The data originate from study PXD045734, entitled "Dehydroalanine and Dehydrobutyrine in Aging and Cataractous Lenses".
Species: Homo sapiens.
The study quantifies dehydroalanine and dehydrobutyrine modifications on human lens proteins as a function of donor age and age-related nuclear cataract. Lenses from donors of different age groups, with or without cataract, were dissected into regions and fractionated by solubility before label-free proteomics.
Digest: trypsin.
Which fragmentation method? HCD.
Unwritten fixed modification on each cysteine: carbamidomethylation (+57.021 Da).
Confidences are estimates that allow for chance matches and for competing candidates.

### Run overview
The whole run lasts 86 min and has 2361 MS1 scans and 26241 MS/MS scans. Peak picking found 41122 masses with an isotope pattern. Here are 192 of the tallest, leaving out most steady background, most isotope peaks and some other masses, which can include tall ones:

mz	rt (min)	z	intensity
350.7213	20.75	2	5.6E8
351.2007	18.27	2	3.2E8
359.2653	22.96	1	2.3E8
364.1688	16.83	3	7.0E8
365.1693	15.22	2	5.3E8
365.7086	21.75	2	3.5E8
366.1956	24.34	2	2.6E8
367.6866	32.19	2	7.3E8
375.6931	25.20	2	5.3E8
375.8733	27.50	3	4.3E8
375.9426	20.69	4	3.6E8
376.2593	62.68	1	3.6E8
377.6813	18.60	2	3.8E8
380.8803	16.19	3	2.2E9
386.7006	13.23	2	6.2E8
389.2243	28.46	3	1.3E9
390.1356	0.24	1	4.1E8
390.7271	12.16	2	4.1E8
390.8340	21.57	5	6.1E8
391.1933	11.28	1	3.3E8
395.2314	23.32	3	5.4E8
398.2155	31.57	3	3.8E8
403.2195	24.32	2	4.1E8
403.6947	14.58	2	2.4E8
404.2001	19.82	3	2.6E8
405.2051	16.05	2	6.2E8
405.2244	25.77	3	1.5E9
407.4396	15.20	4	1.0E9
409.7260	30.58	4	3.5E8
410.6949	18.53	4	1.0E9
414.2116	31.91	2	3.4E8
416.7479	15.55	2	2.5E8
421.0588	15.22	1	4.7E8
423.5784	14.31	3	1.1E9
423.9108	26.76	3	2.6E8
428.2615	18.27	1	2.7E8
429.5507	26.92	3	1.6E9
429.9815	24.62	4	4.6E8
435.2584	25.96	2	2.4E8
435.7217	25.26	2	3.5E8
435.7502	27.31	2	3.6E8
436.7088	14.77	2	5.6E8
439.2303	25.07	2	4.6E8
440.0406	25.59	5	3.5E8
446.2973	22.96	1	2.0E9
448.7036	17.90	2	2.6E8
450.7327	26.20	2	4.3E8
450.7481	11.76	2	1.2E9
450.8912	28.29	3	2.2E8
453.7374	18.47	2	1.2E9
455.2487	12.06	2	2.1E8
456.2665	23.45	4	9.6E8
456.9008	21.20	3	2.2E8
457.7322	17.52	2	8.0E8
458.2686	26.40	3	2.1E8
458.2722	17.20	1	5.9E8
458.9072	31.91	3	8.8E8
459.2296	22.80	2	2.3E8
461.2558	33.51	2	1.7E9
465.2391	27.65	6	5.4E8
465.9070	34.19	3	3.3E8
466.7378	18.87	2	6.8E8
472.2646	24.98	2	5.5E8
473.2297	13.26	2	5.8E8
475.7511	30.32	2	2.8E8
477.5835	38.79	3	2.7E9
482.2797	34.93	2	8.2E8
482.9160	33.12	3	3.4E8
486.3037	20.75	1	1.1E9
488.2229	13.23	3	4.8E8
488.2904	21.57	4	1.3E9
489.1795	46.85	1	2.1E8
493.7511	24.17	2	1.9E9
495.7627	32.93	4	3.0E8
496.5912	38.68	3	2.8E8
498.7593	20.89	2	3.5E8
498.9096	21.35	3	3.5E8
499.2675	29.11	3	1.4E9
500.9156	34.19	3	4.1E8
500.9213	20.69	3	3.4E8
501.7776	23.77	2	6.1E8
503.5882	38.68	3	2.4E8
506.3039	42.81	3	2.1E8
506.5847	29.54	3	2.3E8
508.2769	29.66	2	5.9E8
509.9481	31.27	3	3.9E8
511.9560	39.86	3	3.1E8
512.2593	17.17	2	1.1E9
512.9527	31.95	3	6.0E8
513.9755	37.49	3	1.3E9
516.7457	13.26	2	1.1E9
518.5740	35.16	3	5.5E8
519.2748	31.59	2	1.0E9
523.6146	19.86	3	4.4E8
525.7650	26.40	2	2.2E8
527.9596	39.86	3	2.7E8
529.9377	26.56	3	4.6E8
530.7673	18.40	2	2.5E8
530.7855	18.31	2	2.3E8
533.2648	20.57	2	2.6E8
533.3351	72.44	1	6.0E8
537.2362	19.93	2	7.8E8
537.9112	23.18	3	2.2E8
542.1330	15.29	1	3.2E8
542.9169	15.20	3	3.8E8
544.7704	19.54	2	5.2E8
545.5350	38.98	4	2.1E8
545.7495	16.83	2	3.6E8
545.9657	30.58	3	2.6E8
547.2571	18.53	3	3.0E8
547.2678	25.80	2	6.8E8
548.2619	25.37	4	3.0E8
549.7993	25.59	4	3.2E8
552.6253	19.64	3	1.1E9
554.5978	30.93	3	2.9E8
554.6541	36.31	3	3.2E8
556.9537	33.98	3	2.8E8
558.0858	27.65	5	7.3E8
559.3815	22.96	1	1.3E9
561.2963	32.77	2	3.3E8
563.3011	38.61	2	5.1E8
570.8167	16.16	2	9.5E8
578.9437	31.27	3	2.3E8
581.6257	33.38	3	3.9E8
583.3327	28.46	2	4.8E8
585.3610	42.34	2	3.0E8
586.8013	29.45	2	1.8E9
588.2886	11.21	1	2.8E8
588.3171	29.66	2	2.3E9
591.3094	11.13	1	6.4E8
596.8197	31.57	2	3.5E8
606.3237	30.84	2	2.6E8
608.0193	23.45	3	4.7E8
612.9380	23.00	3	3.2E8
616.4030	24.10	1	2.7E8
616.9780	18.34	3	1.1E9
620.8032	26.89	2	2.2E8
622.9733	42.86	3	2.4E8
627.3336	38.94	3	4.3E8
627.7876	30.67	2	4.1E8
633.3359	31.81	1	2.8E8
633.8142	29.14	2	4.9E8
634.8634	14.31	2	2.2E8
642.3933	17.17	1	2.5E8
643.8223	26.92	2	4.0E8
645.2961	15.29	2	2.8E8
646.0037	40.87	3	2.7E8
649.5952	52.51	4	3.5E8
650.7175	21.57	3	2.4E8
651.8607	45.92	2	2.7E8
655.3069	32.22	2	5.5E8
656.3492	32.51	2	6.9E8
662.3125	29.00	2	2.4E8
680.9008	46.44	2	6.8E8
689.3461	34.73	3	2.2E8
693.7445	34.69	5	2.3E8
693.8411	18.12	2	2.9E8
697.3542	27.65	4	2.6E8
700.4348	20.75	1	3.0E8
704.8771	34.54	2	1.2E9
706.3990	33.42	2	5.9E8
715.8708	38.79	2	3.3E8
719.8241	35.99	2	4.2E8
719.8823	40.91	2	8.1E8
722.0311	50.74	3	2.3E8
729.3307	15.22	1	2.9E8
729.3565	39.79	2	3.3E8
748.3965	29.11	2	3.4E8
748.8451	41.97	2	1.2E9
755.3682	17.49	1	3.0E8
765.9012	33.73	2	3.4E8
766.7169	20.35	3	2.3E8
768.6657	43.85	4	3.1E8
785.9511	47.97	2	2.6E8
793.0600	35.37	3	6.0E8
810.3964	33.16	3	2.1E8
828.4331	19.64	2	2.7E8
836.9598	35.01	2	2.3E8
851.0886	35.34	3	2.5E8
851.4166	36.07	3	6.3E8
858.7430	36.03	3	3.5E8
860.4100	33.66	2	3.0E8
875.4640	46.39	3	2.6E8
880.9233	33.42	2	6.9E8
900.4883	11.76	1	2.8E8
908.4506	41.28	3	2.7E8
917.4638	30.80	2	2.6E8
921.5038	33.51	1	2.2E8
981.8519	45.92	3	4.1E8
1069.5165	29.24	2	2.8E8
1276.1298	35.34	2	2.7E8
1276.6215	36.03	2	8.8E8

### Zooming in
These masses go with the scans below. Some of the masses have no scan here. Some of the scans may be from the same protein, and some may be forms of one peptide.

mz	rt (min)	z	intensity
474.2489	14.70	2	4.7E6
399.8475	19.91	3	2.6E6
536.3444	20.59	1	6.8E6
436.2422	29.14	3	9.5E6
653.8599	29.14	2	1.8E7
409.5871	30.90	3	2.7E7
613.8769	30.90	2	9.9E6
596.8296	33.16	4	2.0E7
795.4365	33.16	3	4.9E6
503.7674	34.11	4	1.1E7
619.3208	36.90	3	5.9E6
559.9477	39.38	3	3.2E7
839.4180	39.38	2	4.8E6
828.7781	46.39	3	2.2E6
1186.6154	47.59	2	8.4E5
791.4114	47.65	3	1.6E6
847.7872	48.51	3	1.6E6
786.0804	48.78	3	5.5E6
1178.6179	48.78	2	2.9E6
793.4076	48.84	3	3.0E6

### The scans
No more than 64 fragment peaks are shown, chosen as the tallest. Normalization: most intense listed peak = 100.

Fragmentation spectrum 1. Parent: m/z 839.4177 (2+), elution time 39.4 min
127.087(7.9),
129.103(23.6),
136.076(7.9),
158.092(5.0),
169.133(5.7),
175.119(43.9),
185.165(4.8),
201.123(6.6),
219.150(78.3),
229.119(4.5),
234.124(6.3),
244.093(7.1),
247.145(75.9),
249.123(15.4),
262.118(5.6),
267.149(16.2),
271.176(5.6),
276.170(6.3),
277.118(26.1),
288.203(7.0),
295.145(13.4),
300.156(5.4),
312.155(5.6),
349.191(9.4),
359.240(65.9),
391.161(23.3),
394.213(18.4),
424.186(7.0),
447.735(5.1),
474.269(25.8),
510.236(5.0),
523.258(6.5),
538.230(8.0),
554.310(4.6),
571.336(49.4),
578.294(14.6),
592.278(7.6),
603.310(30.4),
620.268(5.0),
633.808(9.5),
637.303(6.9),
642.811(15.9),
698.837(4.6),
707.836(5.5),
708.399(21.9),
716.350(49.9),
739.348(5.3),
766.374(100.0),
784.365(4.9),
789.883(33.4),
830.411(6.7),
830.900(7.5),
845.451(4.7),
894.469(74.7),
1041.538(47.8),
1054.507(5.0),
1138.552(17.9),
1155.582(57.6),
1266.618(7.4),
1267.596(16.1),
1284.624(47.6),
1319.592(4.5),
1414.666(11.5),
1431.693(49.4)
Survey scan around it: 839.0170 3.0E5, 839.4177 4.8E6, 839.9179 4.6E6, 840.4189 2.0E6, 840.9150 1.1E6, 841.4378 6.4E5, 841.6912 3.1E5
Marked peaks: 766.374 y6, 219.150 a2, 247.145 b2, 894.469 y7, 359.240 y3, 1155.582 y9, 716.350 y11^2+, 1431.693 y11, 1041.538 y8, 1284.624 y10, 175.119 y1, 789.883 y12^2+, 603.310 y5, 277.118 int(FE), 474.269 y4, 391.161 int(FEN), 394.213 b3, 1138.552 y9-17, 267.149 int(FF-28), 1267.596 y10-17, 642.811 y10^2+, 249.123 int(FE-28), 578.294 y9^2+, 295.145 int(FF), 1414.666 y11-17, 633.808 y10-18^2+, 538.230 int(FFEN), 136.076 immonium Y, 830.900 p-17^2+, 1266.618 y10-18, 244.093 int(EN), 424.186 int(FFE), 288.203 y2, 637.303 b5, 830.411 p-18^2+, 523.258 b4, 234.124 int(NF-28), 276.170 int(FK), 262.118 int(NF), 271.176 y2-17, 707.836 y11-17^2+, 300.156 int(DAL), 447.735 y7^2+, 158.092 y1-17, 620.268 b5-17, 784.365 b6, 1319.592 b10
Peptide: VFFENFKYEDALR - secure, 99%
Protein: Periaxin (PRX, Q9BXM0)

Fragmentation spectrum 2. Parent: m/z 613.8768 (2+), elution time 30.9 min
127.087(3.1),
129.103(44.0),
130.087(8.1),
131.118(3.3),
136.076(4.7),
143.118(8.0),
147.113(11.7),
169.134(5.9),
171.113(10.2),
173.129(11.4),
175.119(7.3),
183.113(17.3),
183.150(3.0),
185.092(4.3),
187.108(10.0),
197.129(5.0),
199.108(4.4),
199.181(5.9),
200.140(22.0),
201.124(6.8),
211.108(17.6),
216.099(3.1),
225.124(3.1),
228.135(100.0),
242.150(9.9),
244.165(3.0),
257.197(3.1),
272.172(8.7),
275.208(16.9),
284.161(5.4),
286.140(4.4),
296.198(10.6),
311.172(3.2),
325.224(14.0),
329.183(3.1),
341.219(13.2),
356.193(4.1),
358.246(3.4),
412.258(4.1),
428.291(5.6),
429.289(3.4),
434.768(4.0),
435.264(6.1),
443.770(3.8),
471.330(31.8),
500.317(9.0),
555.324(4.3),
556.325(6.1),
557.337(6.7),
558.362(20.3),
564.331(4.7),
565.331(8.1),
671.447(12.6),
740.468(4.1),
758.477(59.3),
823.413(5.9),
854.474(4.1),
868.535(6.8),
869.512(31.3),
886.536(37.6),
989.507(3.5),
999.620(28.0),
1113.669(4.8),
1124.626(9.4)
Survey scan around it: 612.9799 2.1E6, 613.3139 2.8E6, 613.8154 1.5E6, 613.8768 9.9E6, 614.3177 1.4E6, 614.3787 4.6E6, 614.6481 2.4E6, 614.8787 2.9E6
Marked peaks: 228.135 b2, 758.477 y7, 129.103 y1-18, 886.536 y8, 471.330 y4, 869.512 y8-17, 999.620 y9, 200.140 a2, 558.362 y5, 211.108 b2-17, 183.113 int(SL-18), 275.208 y2, 325.224 int(PVK), 341.219 b3, 671.447 y6, 147.113 y1, 173.129 int(SL-28), 242.150 int(IQ), 500.317 y9^2+, 130.087 y1-17, 201.124 int(SL), 868.535 y8-18, 557.337 y10^2+, 435.264 y8-17^2+, 169.134 int(PV-28), 284.161 int(SPV), 197.129 int(PV), 1113.669 y10, 185.092 int(SP), 740.468 y7-18, 412.258 int(SPVK), 356.193 int(NIQ), 434.768 y8-18^2+, 443.770 y8^2+, 311.172 int(IQS-18), 257.197 y2-18, 216.099 int(QS), 329.183 int(IQS)
Peptide: LNIQSLSPVKK - secure, 99%
Protein: Periaxin (PRX, Q9BXM0)

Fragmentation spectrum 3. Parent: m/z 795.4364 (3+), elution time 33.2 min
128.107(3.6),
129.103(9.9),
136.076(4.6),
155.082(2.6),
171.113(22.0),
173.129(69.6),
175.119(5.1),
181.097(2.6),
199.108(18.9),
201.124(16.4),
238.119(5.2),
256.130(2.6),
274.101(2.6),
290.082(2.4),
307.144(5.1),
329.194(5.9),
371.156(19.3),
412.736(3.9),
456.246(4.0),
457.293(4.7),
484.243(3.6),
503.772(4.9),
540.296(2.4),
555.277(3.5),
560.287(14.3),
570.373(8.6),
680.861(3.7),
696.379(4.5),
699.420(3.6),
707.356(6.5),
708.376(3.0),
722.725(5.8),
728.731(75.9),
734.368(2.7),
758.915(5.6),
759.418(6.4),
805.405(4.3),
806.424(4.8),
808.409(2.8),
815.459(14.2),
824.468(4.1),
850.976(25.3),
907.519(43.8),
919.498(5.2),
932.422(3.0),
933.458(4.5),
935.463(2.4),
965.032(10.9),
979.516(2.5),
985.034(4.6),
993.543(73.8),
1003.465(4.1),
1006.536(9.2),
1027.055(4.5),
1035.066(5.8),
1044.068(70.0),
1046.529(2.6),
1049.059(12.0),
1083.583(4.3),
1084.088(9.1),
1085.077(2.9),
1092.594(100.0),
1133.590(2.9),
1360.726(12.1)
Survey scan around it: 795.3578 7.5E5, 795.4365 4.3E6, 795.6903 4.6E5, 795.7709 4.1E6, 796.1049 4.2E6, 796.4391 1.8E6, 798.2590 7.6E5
Marked peaks: 1092.594 y21^2+, 728.731 y21^3+, 993.543 y19^2+, 1044.068 y20^2+, 173.129 a2, 907.519 y17^2+, 850.976 y16^2+, 171.113 int(PT-28), 371.156 int(PTGD), 199.108 int(PT), 201.124 b2, 815.459 y15^2+, 1360.726 y13, 965.032 y18^2+, 1006.536 y9, 1084.088 y21-17^2+, 570.373 y5, 759.418 y14^2+ 13C, 329.194 y3, 1035.066 y20-18^2+, 758.915 y14^2+, 238.119 int(PTG-18), 919.498 y8, 175.119 y1, 503.772 y9^2+, 457.293 y4, 985.034 y19-17^2+, 136.076 immonium Y, 696.379 y20^3+, 1083.583 y21-18^2+, 456.246 b5, 680.861 y13^2+, 699.420 y6, 484.243 int(PTGDL), 555.277 int(PTGDLA), 181.097 int(PT-18), 155.082 int(PG), 256.130 int(PTG)
Peptide: TVPTGDLALRPGTVSGYEIKGPR - secure, 99%
Protein: Periaxin (PRX, Q9BXM0)

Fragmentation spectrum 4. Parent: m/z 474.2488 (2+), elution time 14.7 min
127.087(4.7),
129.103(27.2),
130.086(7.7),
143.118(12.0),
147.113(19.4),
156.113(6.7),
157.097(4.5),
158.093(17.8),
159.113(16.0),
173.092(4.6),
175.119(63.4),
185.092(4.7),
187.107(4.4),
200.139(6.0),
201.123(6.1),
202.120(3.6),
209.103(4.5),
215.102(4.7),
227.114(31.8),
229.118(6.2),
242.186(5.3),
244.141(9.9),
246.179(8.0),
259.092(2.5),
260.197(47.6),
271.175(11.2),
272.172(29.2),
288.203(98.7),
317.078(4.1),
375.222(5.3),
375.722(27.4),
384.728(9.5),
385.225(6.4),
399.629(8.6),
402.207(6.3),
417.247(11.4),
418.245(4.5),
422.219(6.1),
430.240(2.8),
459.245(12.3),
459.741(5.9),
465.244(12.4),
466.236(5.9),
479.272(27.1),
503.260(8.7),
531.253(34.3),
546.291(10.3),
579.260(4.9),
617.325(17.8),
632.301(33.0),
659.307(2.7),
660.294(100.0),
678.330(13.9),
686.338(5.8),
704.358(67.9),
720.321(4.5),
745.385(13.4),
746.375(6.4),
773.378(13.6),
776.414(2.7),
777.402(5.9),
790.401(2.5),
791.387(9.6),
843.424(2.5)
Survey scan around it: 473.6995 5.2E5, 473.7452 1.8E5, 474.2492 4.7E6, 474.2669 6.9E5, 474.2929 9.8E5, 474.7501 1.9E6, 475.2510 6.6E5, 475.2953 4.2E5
Marked peaks: 660.294 b6, 288.203 y2, 704.358 y6, 175.119 y1, 531.253 b5, 632.301 a6, 227.114 b2-17, 158.093 y1-17, 617.325 y5, 773.378 b7, 745.385 a7, 465.244 p-18^2+, 417.247 y3, 271.175 y2-17, 546.291 y4, 244.141 b2, 503.260 a5, 402.207 b4, 422.219 y7-17^2+, 259.092 int(EE), 843.424 y7-17
Peptide: SRSAEELR - secure, 99%
Protein: Periaxin (PRX, Q9BXM0) (or a close relative)

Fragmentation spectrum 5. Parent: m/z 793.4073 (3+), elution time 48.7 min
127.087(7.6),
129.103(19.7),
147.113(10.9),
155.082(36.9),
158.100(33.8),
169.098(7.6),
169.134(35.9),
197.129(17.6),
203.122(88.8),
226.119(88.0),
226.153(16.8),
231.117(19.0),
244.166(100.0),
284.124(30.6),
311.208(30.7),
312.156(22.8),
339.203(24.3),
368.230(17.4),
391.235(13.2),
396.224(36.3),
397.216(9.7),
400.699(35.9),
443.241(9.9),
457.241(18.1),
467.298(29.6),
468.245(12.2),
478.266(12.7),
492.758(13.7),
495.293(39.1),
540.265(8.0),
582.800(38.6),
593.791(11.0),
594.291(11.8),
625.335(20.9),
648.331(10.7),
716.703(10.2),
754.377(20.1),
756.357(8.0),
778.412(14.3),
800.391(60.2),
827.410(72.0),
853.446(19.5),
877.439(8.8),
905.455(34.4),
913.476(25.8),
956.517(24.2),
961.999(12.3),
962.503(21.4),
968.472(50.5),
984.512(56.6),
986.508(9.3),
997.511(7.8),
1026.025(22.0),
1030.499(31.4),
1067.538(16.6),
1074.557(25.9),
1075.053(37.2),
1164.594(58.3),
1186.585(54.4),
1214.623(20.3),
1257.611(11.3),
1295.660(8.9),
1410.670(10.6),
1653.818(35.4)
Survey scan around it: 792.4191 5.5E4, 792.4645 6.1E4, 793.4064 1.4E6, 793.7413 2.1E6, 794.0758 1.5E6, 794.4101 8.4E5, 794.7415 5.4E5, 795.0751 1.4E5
Marked peaks: 244.166 y2, 203.122 a2, 226.119 int(PGA), 827.410 y15^2+, 1164.594 y10, 968.472 y8, 495.293 int(PGALGV), 582.800 y10^2+, 1075.053 y21^2+ 13C, 155.082 int(PG), 396.224 int(PGALG), 169.134 int(VP-28), 1653.818 y15, 905.455 y17^2+, 1030.499 b11, 1074.557 y21^2+, 339.203 int(PGAL), 312.156 int(PVD), 1026.025 y20^2+, 962.503 y18^2+ 13C, 625.335 y5, 1214.623 b13, 754.377 y6, 129.103 y1-18, 853.446 y7, 231.117 b2, 197.129 int(VP), 226.153 y2-18, 1067.538 y9, 391.235 y3, 478.266 y4, 961.999 y18^2+, 147.113 y1, 716.703 y21^3+, 540.265 int(PVDVE), 997.511 y19^2+, 127.087 int(PG-28), 169.098 int(PA)
Peptide: MVPGALGVPADLAPVDVEFSFPK and a sodium ion in place of a proton (+21.982 Da), position not fixed by the fragments - probable, 90%
Protein: Periaxin (PRX, Q9BXM0)

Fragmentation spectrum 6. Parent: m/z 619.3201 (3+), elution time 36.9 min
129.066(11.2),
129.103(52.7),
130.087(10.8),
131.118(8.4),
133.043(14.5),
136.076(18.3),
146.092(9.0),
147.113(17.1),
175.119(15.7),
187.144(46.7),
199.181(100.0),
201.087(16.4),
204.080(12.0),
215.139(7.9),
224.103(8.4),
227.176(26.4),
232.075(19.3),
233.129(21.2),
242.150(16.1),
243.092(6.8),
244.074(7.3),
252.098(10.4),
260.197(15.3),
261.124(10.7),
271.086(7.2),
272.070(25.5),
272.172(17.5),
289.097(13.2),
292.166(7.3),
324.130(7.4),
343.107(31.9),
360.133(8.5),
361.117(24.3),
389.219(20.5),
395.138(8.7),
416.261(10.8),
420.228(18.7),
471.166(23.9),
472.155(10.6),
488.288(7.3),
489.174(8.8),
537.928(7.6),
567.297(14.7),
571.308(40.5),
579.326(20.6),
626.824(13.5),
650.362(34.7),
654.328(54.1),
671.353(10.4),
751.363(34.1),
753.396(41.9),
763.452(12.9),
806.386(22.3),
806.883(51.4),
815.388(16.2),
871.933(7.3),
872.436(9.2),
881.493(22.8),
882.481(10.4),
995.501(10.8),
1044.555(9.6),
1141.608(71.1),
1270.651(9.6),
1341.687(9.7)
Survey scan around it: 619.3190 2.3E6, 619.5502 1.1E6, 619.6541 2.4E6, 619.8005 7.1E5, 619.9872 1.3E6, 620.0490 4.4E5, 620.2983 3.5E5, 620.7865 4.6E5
Marked peaks: 199.181 a2, 1141.608 y9, 654.328 y5, 129.103 y1-18, 806.883 y13-17^2+, 753.396 y6, 571.308 y9^2+, 751.363 y12^2+, 343.107 int(CAE-18), 227.176 b2, 361.117 int(CAE), 881.493 y7, 806.386 y13-18^2+, 233.129 int(PY-28), 389.219 int(PYK), 232.075 int(CA), 420.228 y3, 136.076 immonium Y, 147.113 y1, 201.087 int(AE), 815.388 y13^2+, 242.150 int(LQ), 260.197 y2, 567.297 y4, 133.043 immonium C(cam), 626.824 y10-18^2+, 289.097 int(QC), 204.080 int(CA-28), 130.087 y1-17, 261.124 int(PY), 671.353 y11^2+, 1341.687 y11, 1270.651 y10, 1044.555 y8, 872.436 y14^2+ 13C, 489.174 int(QCAE), 395.138 int(SFC), 360.133 int(QCA), 871.933 y14^2+, 292.166 int(YK), 488.288 int(PYKV)
Peptide: LLQCAEPYKVSFCLK - secure, 99%
Protein: Periaxin (PRX, Q9BXM0)

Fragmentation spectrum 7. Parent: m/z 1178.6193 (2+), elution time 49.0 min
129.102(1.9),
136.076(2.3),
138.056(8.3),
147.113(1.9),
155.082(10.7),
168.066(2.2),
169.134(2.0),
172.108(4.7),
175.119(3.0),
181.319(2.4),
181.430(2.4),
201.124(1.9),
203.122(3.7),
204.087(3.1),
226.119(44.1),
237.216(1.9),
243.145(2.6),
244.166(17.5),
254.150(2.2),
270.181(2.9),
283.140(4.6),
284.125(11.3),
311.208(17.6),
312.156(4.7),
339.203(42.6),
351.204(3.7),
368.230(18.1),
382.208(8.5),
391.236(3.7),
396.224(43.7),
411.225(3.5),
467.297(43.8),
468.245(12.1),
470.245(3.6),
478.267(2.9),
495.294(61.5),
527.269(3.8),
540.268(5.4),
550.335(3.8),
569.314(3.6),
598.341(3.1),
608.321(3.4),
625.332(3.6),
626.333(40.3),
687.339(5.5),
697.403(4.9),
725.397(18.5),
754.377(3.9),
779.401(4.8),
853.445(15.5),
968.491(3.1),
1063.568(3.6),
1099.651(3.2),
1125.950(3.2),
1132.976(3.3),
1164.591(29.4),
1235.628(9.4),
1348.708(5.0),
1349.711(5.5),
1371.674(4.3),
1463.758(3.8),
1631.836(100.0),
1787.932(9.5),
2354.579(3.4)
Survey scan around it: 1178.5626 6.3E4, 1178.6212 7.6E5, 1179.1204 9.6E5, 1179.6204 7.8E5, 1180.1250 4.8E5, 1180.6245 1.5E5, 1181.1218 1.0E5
Compared with scan 5, this peptide measures about 21.98 Da lighter. The peaks in common include scan 5's y2, y3, y4, y5, y6, y7, y8 and y10. Moved by the same mass, divided by the ion's charge: that scan's y15 to 1631.836, y21^2+ to 1063.568.
Marked peaks: 1631.836 y15, 495.294 int(PGALGV), 226.119 int(PGA), 396.224 int(PGALG), 339.203 int(PGAL), 626.333 b7, 1164.591 y10, 725.397 b8, 244.166 y2, 853.445 y7, 468.245 int(PADLA), 284.125 int(PAD), 1787.932 y17, 1235.628 y11, 687.339 int(PVDVEF), 1349.711 y12 13C, 540.268 int(PVDVE), 1348.708 y12, 697.403 a8, 312.156 int(PVD), 754.377 y6, 1463.758 y13, 391.236 y3, 203.122 a2, 625.332 y5, 1063.568 y21^2+, 569.314 b6, 411.225 int(PVDV), 608.321 b7-18, 968.491 y8, 598.341 a7, 270.181 int(LGV), 478.267 y4, 254.150 int(VPG), 129.102 y1-18, 147.113 y1
Peptide: MVPGALGVPADLAPVDVEFSFPK - secure, 99%
Protein: Periaxin (PRX, Q9BXM0)

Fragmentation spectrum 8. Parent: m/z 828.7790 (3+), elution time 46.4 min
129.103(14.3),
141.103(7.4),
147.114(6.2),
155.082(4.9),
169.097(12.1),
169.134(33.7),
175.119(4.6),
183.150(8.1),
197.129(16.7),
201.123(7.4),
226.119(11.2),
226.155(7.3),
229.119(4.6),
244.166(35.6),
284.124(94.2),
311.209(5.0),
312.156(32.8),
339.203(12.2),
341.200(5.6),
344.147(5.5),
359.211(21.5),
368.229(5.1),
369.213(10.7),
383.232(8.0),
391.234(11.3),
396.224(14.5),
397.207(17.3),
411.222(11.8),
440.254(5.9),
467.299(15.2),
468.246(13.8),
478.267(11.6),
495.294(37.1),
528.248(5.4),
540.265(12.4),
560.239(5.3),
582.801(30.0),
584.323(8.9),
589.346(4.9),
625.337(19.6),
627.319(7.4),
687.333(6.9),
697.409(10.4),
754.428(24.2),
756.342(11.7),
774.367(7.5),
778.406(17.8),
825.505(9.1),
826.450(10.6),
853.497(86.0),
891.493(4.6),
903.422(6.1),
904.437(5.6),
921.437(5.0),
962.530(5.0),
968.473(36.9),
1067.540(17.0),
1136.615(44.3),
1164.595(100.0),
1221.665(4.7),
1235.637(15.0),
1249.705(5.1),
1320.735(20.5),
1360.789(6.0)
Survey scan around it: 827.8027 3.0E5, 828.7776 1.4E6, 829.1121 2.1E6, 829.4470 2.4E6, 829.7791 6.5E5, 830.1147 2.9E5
Compared with scan 7, this peptide measures about 128.09 Da heavier. Recurring here: scan 7's y1, y2, y3, y4, y5, y8, y10 and y11. Moved by the same mass: that scan's b6 to 697.409 (b7 here), b7 to 754.428 (b8 here), b8 to 853.497 (b9 here).
Marked peaks: 1164.595 y10, 284.124 int(PAD), 853.497 b9, 1136.615 b12, 495.294 int(PGALGV), 968.473 y8, 244.166 y2, 169.134 int(VP-28), 312.156 int(PVD), 582.801 y10^2+, 754.428 b8, 359.211 b3, 1320.735 b14, 625.337 y5, 397.207 int(PADL), 1067.540 y9, 197.129 int(VP), 1235.637 y11, 396.224 int(PGALG), 129.103 y1-18, 468.246 int(PADLA), 540.265 int(PVDVE), 339.203 int(PGAL), 169.097 int(PA), 411.222 int(PVDV), 478.267 y4, 391.234 y3, 226.119 int(PGA), 697.409 b7, 825.505 a9, 584.323 b6, 201.123 int(DL-28), 141.103 int(PA-28), 226.155 y2-18, 687.333 int(PVDVEF), 147.114 y1, 341.200 b3-18, 344.147 int(DVE), 1249.705 b13, 155.082 int(PG), 229.119 int(DL)
Peptide: KMVPGALGVPADLAPVDVEFSFPK - secure, 99%
Protein: Periaxin (PRX, Q9BXM0)

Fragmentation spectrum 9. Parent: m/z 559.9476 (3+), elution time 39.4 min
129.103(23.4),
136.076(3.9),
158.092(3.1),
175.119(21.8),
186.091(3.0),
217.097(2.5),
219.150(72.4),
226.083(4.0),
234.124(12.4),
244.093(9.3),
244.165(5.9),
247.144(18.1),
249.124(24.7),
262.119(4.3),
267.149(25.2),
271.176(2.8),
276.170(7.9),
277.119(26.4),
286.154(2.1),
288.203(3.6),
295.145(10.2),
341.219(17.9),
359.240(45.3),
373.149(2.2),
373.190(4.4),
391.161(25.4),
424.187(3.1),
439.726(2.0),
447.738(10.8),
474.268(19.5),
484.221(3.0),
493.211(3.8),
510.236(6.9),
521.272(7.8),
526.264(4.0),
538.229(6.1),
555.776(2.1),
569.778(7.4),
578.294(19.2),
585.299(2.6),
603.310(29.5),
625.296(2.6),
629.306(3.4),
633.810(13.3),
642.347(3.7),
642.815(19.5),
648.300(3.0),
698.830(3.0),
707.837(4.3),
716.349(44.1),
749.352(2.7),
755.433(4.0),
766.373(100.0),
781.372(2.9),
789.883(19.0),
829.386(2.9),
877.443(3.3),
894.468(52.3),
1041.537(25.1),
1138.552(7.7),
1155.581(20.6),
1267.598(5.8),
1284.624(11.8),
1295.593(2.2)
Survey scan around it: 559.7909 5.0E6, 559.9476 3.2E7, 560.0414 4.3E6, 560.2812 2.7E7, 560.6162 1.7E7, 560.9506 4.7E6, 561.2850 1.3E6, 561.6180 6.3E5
Same neutral mass as scan 1, in a different charge state and at about the same time. Shared peaks include scan 1's y7^2+, y8, y9, y9^2+, y10, y10^2+, y11^2+ and y12^2+.
Marked peaks: 766.373 y6, 219.150 a2, 894.468 y7, 359.240 y3, 716.349 y11^2+, 603.310 y5, 277.119 int(FE), 391.161 int(FEN), 267.149 int(FF-28), 1041.537 y8, 249.124 int(FE-28), 175.119 y1, 1155.581 y9, 474.268 y4, 642.815 y10^2+, 578.294 y9^2+, 789.883 y12^2+, 247.144 b2, 633.810 y10-18^2+, 234.124 int(NF-28), 1284.624 y10, 447.738 y7^2+, 295.145 int(FF), 244.093 int(EN), 276.170 int(FK), 521.272 y8^2+, 1138.552 y9-17, 569.778 y9-17^2+, 538.229 int(FFEN), 1267.598 y10-17, 262.119 int(NF), 707.837 y11-17^2+, 226.083 int(EN-18), 136.076 immonium Y, 288.203 y2, 877.443 y7-17, 158.092 y1-17, 424.187 int(FFE), 781.372 y12-17^2+, 271.176 y2-17, 749.352 y6-17, 585.299 y5-18, 373.149 int(FEN-18)
Peptide: VFFENFKYEDALR - secure, 99%
Protein: Periaxin (PRX, Q9BXM0)

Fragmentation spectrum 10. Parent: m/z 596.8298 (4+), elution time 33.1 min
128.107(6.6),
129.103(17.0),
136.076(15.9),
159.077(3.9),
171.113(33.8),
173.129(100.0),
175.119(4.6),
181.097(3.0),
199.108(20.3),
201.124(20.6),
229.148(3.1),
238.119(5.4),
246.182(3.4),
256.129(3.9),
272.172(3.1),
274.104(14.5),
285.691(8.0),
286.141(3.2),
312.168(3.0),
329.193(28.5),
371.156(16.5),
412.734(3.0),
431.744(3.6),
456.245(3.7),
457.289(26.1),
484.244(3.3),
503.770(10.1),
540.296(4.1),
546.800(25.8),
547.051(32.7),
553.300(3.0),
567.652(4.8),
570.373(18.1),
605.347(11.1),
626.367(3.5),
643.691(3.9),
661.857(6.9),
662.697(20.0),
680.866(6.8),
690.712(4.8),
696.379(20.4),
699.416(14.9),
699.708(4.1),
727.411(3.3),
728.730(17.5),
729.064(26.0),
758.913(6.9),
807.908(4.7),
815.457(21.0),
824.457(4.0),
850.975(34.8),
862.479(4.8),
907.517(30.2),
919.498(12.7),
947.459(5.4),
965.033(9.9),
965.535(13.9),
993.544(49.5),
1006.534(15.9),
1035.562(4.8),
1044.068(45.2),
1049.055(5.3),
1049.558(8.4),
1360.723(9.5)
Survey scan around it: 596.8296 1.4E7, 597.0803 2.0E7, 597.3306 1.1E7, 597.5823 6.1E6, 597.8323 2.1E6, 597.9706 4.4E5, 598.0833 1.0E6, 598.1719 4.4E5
Same neutral mass as scan 3, in a different charge state and at about the same time. Recurring here: scan 3's y15^2+, y16^2+, y17^2+, y18^2+, y19^2+, y20^2+, y20^3+ and y21^3+.
Marked peaks: 173.129 a2, 993.544 y19^2+, 1044.068 y20^2+, 850.975 y16^2+, 171.113 int(PT-28), 547.051 y21^4+ 13C, 907.517 y17^2+, 329.193 y3, 457.289 y4, 729.064 y21^3+ 13C, 546.800 y21^4+, 815.457 y15^2+, 201.124 b2, 696.379 y20^3+, 199.108 int(PT), 662.697 y19^3+, 570.373 y5, 728.730 y21^3+, 371.156 int(PTGD), 1006.534 y9, 136.076 immonium Y, 699.416 y6, 274.104 int(TGD), 965.535 y18^2+ 13C, 919.498 y8, 605.347 y17^3+, 503.770 y9^2+, 965.033 y18^2+, 1360.723 y13, 285.691 y5^2+, 758.913 y14^2+, 680.866 y13^2+, 238.119 int(PTG-18), 862.479 y7, 1035.562 y20-17^2+, 567.652 y16^3+, 175.119 y1, 159.077 int(TG), 256.129 int(PTG), 643.691 y18^3+, 456.245 b5, 431.744 y7^2+, 484.244 int(PTGDL), 286.141 int(GDL), 272.172 y2, 229.148 y4^2+, 181.097 int(PT-18), 312.168 y3-17, 553.300 y10^2+
Peptide: TVPTGDLALRPGTVSGYEIKGPR - secure, 99%
Protein: Periaxin (PRX, Q9BXM0)

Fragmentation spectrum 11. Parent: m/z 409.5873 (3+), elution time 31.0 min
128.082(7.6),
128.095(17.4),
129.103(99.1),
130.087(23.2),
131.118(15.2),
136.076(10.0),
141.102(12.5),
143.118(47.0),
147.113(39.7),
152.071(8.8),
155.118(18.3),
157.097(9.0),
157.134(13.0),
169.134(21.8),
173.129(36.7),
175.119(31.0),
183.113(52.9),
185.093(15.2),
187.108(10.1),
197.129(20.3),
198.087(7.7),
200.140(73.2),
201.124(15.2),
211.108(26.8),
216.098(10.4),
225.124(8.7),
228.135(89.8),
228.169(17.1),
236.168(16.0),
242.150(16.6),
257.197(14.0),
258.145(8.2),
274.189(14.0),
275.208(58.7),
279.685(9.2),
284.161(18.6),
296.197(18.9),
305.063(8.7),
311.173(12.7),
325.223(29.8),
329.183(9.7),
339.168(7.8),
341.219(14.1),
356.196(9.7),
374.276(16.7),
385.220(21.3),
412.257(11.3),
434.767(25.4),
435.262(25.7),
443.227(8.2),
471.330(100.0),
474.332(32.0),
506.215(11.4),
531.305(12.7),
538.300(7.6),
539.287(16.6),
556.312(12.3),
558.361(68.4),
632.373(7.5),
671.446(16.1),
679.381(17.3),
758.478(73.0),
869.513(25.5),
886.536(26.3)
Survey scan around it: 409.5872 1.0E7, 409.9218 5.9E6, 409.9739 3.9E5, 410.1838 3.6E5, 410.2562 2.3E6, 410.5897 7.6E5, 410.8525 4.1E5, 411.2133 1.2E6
Same neutral mass as scan 2, in a different charge state and at about the same time. Shared peaks include that scan's b3, y1, y2, y4, y5, y6, y7 and y8.
Marked peaks: 471.330 y4, 129.103 y1-18, 228.135 b2, 200.140 a2, 758.478 y7, 558.361 y5, 275.208 y2, 183.113 int(SL-18), 147.113 y1, 173.129 int(SL-28), 325.223 int(PVK), 211.108 b2-17, 886.536 y8, 435.262 y8-17^2+, 869.513 y8-17, 434.767 y8-18^2+, 130.087 y1-17, 169.134 int(PV-28), 197.129 int(PV), 284.161 int(SPV), 228.169 int(VK), 374.276 y3, 539.287 b5-17, 242.150 int(IQ), 671.446 y6, 236.168 y4^2+, 185.093 int(SP), 201.124 int(SL), 341.219 b3, 257.197 y2-18, 311.173 int(IQS-18), 556.312 b5, 412.257 int(SPVK), 216.098 int(QS), 356.196 int(NIQ), 329.183 int(IQS), 279.685 y5^2+, 157.097 int(SP-28), 443.227 int(NIQS), 198.087 int(QS-18), 538.300 b5-18
Peptide: LNIQSLSPVKK - secure, 99%
Protein: Periaxin (PRX, Q9BXM0)

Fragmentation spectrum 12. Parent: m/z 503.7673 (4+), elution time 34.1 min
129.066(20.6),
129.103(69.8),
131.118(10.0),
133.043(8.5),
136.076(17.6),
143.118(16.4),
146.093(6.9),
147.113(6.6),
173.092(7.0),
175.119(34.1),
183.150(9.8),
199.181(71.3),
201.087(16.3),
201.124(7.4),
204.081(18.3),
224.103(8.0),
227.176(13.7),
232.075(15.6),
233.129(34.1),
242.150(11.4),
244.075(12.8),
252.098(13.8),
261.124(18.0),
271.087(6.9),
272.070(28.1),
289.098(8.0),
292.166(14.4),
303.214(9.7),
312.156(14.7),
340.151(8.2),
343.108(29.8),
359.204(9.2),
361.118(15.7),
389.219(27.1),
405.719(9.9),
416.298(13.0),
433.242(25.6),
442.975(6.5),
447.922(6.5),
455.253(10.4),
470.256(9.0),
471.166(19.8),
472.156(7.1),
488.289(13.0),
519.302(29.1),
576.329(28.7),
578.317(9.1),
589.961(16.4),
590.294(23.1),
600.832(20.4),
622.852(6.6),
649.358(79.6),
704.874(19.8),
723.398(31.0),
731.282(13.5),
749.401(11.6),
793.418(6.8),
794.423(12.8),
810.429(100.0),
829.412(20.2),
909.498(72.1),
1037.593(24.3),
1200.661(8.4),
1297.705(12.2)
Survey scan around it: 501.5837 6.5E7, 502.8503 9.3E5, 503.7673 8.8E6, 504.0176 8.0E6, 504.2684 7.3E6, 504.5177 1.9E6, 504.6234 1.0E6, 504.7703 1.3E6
Against scan 6, this peptide measures about 156.10 Da heavier. The peaks in common include that scan's b2. Moved by the same mass: that scan's y1 to 303.214 (y2 here), y2 to 416.298 (y3 here), y3 to 576.329 (y4 here), y4 to 723.398 (y5 here), y5 to 810.429 (y6 here).
Marked peaks: 810.429 y6, 649.358 y10^2+, 909.498 y7, 199.181 a2, 233.129 int(PY-28), 175.119 y1, 723.398 y5, 343.108 int(CAE-18), 519.302 y8^2+, 576.329 y4, 389.219 int(PYK), 433.242 y10^3+, 1037.593 y8, 600.832 y9^2+, 829.412 y13^2+, 704.874 y11-18^2+, 204.081 int(CA-28), 261.124 int(PY), 136.076 immonium Y, 201.087 int(AE), 361.118 int(CAE), 232.075 int(CA), 292.166 int(YK), 227.176 b2, 416.298 y3, 488.289 int(PYKV), 1297.705 y10, 749.401 y12^2+, 242.150 int(LQ), 455.253 y7^2+, 405.719 y6^2+, 303.214 y2, 133.043 immonium C(cam), 1200.661 y9, 289.098 int(QC), 173.092 int(AE-28)
Peptide: LLQCAEPYKVSFCLKR - secure, 99%
Protein: Periaxin (PRX, Q9BXM0)

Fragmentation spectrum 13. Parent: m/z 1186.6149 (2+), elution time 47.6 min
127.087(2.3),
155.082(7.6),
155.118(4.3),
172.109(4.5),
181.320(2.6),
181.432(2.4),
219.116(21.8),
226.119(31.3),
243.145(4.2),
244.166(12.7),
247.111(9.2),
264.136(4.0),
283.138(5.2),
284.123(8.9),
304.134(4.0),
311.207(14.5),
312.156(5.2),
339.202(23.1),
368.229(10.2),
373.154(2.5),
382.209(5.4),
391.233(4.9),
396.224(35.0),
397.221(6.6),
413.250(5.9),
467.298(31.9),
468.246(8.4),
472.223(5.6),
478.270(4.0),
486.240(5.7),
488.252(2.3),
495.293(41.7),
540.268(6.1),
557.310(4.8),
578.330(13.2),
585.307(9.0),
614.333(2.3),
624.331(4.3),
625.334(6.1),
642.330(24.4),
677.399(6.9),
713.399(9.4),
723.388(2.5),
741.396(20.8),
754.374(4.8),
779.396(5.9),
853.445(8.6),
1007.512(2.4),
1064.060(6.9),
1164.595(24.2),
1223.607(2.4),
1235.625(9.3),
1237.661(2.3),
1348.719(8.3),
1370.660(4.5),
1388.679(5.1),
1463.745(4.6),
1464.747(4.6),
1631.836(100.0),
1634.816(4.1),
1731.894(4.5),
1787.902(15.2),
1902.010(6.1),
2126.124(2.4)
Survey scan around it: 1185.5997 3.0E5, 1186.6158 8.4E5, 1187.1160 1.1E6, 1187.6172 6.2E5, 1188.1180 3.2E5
Against scan 7, the neutral mass is about 15.99 Da heavier. Recurring here: scan 7's y6, y7, y10, y11, y12, y13, y15 and y17. Moved by the same mass: scan 7's b6 to 585.307, b7 to 642.330, b8 to 741.396.
Marked peaks: 1631.836 y15, 495.293 int(PGALGV), 396.224 int(PGALG), 226.119 int(PGA), 642.330 b7, 1164.595 y10, 339.202 int(PGAL), 219.116 a2, 741.396 b8, 1787.902 y17, 578.330 b7-64, 244.166 y2, 713.399 a8, 1235.625 y11, 247.111 b2, 585.307 b6, 284.123 int(PAD), 853.445 y7, 468.246 int(PADLA), 1348.719 y12, 155.082 int(PG), 677.399 b8-64, 625.334 y5, 540.268 int(PVDVE), 472.223 b5, 312.156 int(PVD), 391.233 y3, 754.374 y6, 557.310 a6, 1464.747 y13 13C, 1463.745 y13, 478.270 y4, 723.388 b8-18, 2126.124 y21, 127.087 int(PG-28), 614.333 a7
Peptide: M(ox)VPGALGVPADLAPVDVEFSFPK - secure, 99%
Protein: Periaxin (PRX, Q9BXM0)

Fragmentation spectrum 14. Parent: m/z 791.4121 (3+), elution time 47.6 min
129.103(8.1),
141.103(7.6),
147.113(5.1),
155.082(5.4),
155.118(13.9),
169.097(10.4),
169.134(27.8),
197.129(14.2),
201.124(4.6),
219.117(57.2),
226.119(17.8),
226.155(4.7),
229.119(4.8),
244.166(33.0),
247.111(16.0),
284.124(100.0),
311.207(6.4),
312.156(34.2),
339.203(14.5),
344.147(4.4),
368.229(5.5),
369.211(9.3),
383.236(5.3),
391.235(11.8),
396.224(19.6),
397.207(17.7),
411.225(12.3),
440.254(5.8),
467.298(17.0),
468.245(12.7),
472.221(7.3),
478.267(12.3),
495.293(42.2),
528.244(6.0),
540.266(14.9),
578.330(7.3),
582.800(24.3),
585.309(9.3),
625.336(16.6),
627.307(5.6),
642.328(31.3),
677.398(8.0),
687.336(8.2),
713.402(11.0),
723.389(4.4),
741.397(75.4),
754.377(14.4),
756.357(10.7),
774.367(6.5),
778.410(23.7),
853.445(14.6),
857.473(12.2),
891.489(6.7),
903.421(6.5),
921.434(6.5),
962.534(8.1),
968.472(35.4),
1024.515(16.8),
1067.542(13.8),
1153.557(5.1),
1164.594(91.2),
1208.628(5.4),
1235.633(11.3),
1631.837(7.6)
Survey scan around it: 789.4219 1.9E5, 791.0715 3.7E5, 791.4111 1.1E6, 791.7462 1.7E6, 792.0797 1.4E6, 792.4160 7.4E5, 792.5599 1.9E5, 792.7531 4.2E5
The same neutral mass as scan 13, in a different charge state and at about the same time. Shared peaks include that scan's y3, y4, y5, y6, y7, y10, y11 and y15.
Marked peaks: 284.124 int(PAD), 1164.594 y10, 741.397 b8, 219.117 a2, 495.293 int(PGALGV), 968.472 y8, 312.156 int(PVD), 244.166 y2, 642.328 b7, 169.134 int(VP-28), 582.800 y10^2+, 396.224 int(PGALG), 226.119 int(PGA), 397.207 int(PADL), 1024.515 b11, 625.336 y5, 247.111 b2, 540.266 int(PVDVE), 853.445 y7, 339.203 int(PGAL), 754.377 y6, 197.129 int(VP), 1067.542 y9, 468.245 int(PADLA), 478.267 y4, 411.225 int(PVDV), 391.235 y3, 1235.633 y11, 713.402 a8, 169.097 int(PA), 585.309 b6, 687.336 int(PVDVEF), 129.103 y1-18, 677.398 b8-64, 1631.837 y15, 141.103 int(PA-28), 472.221 b5, 578.330 b7-64, 1208.628 b13, 155.082 int(PG), 147.113 y1, 229.119 int(DL), 226.155 y2-18, 201.124 int(DL-28), 723.389 b8-18, 344.147 int(DVE)
Peptide: M(ox)VPGALGVPADLAPVDVEFSFPK - secure, 99%
Protein: Periaxin (PRX, Q9BXM0)

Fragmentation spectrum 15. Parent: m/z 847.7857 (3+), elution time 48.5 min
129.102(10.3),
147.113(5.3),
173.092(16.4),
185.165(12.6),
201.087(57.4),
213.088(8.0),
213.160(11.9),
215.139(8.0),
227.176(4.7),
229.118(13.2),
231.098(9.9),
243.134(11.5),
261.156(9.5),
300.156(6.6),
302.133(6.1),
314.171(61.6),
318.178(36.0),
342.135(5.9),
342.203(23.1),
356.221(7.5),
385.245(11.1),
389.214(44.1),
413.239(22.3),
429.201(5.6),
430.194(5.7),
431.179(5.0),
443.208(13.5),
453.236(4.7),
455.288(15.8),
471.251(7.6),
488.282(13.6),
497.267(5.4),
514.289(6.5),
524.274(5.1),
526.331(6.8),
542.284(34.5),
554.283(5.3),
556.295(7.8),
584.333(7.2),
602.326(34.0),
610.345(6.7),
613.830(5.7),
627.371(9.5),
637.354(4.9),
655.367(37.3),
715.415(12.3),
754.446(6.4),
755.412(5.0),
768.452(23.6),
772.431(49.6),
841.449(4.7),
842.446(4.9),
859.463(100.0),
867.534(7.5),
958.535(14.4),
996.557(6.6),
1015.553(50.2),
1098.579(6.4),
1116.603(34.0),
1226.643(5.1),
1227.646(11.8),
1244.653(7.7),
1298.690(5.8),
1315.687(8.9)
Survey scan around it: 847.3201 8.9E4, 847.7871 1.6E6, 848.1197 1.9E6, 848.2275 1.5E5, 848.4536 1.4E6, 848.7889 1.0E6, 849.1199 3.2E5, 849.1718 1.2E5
Marked peaks: 859.463 y10, 314.171 b3, 201.087 b2, 1015.553 y12, 772.431 y9, 389.214 y5, 655.367 b6, 318.178 y4, 542.284 b5, 1116.603 y13, 602.326 y7, 768.452 b7, 342.203 int(ELV), 413.239 b4, 173.092 a2, 455.288 int(LVEI), 958.535 y11, 488.282 y6, 229.118 int(VE), 185.165 int(LV-28), 715.415 y8, 213.160 int(LV), 243.134 int(EL), 385.245 a4, 129.102 y1-18, 231.098 int(ET), 261.156 y3, 627.371 a6, 1315.687 y15, 213.088 int(ET-18), 215.139 int(EL-28), 1244.653 y14, 356.221 int(EII), 996.557 b9, 514.289 a5, 302.133 int(TEA), 430.194 int(TEAQ), 613.830 y14-18^2+, 147.113 y1, 1226.643 b11, 524.274 b5-18, 755.412 y9-17, 431.179 int(ETEA), 842.446 y10-18 13C, 637.354 b6-18, 227.176 int(II), 841.449 y10-18
Peptide: AELVEIIVETEAQTGVSGINVAGGGK - secure, 99%
Protein: Periaxin (PRX, Q9BXM0)

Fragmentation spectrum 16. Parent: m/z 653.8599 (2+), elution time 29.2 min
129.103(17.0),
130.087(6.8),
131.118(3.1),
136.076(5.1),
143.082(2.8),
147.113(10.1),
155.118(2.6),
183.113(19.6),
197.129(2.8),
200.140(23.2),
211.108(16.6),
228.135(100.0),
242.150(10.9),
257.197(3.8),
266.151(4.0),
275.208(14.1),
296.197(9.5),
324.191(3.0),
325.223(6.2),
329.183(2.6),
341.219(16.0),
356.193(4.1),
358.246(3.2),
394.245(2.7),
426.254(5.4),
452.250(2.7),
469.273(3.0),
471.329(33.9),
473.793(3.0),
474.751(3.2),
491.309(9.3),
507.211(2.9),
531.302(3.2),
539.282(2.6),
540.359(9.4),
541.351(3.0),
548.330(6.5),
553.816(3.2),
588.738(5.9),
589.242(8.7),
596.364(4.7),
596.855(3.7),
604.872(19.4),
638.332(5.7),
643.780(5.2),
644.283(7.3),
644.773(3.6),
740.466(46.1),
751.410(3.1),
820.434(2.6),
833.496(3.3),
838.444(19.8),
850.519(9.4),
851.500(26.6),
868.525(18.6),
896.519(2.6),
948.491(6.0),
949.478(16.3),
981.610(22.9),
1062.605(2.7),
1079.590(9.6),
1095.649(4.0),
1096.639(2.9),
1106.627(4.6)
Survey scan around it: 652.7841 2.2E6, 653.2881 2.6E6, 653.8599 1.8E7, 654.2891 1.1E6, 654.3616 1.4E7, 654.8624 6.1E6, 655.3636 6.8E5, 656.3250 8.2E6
Against scan 11, the neutral mass is about 79.97 Da heavier. The peaks in common include scan 11's b2, b3, y1, y2 and y4. Shifted by that mass: scan 11's y5 to 638.332, y6 to 751.410, y7 to 838.444.
Marked peaks: 228.135 b2, 740.466 y7-98, 471.329 y4, 200.140 a2, 981.610 y9-98, 838.444 y7, 604.872 p-98^2+, 868.525 y8-98, 129.103 y1-18, 211.108 b2-17, 949.478 y8-17, 341.219 b3, 275.208 y2, 242.150 int(IQ), 147.113 y1, 1079.590 y9, 491.309 y9-98^2+, 130.087 y1-17, 548.330 y10-98^2+, 325.223 int(PVK), 948.491 y8-18, 638.332 y5, 356.193 int(NIQ), 1095.649 y10-98, 257.197 y2-18, 474.751 y8-18^2+, 751.410 y6, 469.273 b4, 324.191 b3-17, 197.129 int(PV), 452.250 b4-17, 329.183 int(IQS), 820.434 y7-18, 539.282 b5-17
Peptide: LNIQSLS(ph)PVKK - secure, 99%
Protein: Periaxin (PRX, Q9BXM0)

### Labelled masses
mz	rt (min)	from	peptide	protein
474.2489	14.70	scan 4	SRSAEELR	PRX (or a close relative)
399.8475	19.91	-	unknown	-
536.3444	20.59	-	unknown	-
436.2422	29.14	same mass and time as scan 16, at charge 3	LNIQSLS(ph)PVKK	PRX
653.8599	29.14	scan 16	LNIQSLS(ph)PVKK	PRX
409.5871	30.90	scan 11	LNIQSLSPVKK	PRX
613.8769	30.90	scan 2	LNIQSLSPVKK	PRX
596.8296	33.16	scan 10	TVPTGDLALRPGTVSGYEIKGPR	PRX
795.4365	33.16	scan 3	TVPTGDLALRPGTVSGYEIKGPR	PRX
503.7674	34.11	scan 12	LLQCAEPYKVSFCLKR	PRX
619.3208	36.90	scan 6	LLQCAEPYKVSFCLK	PRX
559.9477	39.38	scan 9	VFFENFKYEDALR	PRX
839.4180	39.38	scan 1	VFFENFKYEDALR	PRX
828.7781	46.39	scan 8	KMVPGALGVPADLAPVDVEFSFPK	PRX
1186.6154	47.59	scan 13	M(ox)VPGALGVPADLAPVDVEFSFPK	PRX
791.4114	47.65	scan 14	M(ox)VPGALGVPADLAPVDVEFSFPK	PRX
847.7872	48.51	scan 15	AELVEIIVETEAQTGVSGINVAGGGK	PRX
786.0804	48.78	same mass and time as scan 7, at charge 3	MVPGALGVPADLAPVDVEFSFPK	PRX
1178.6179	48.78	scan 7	MVPGALGVPADLAPVDVEFSFPK	PRX
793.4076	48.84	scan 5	MVPGALGVPADLAPVDVEFSFPK + a sodium ion in place of a proton (+21.982 Da) (site open)	PRX

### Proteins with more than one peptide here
- Scans 1, 2, 3, 4, 5, 6, 7, 8, 9, 10, 11, 12, 13, 14, 15 and 16: 9 peptides of Periaxin (PRX, Q9BXM0). These scans cover residues 5-12, 14-39, 70-121, 127-137 and 139-162 of its 1461 residues. 1 of the peptides could also come from a close relative.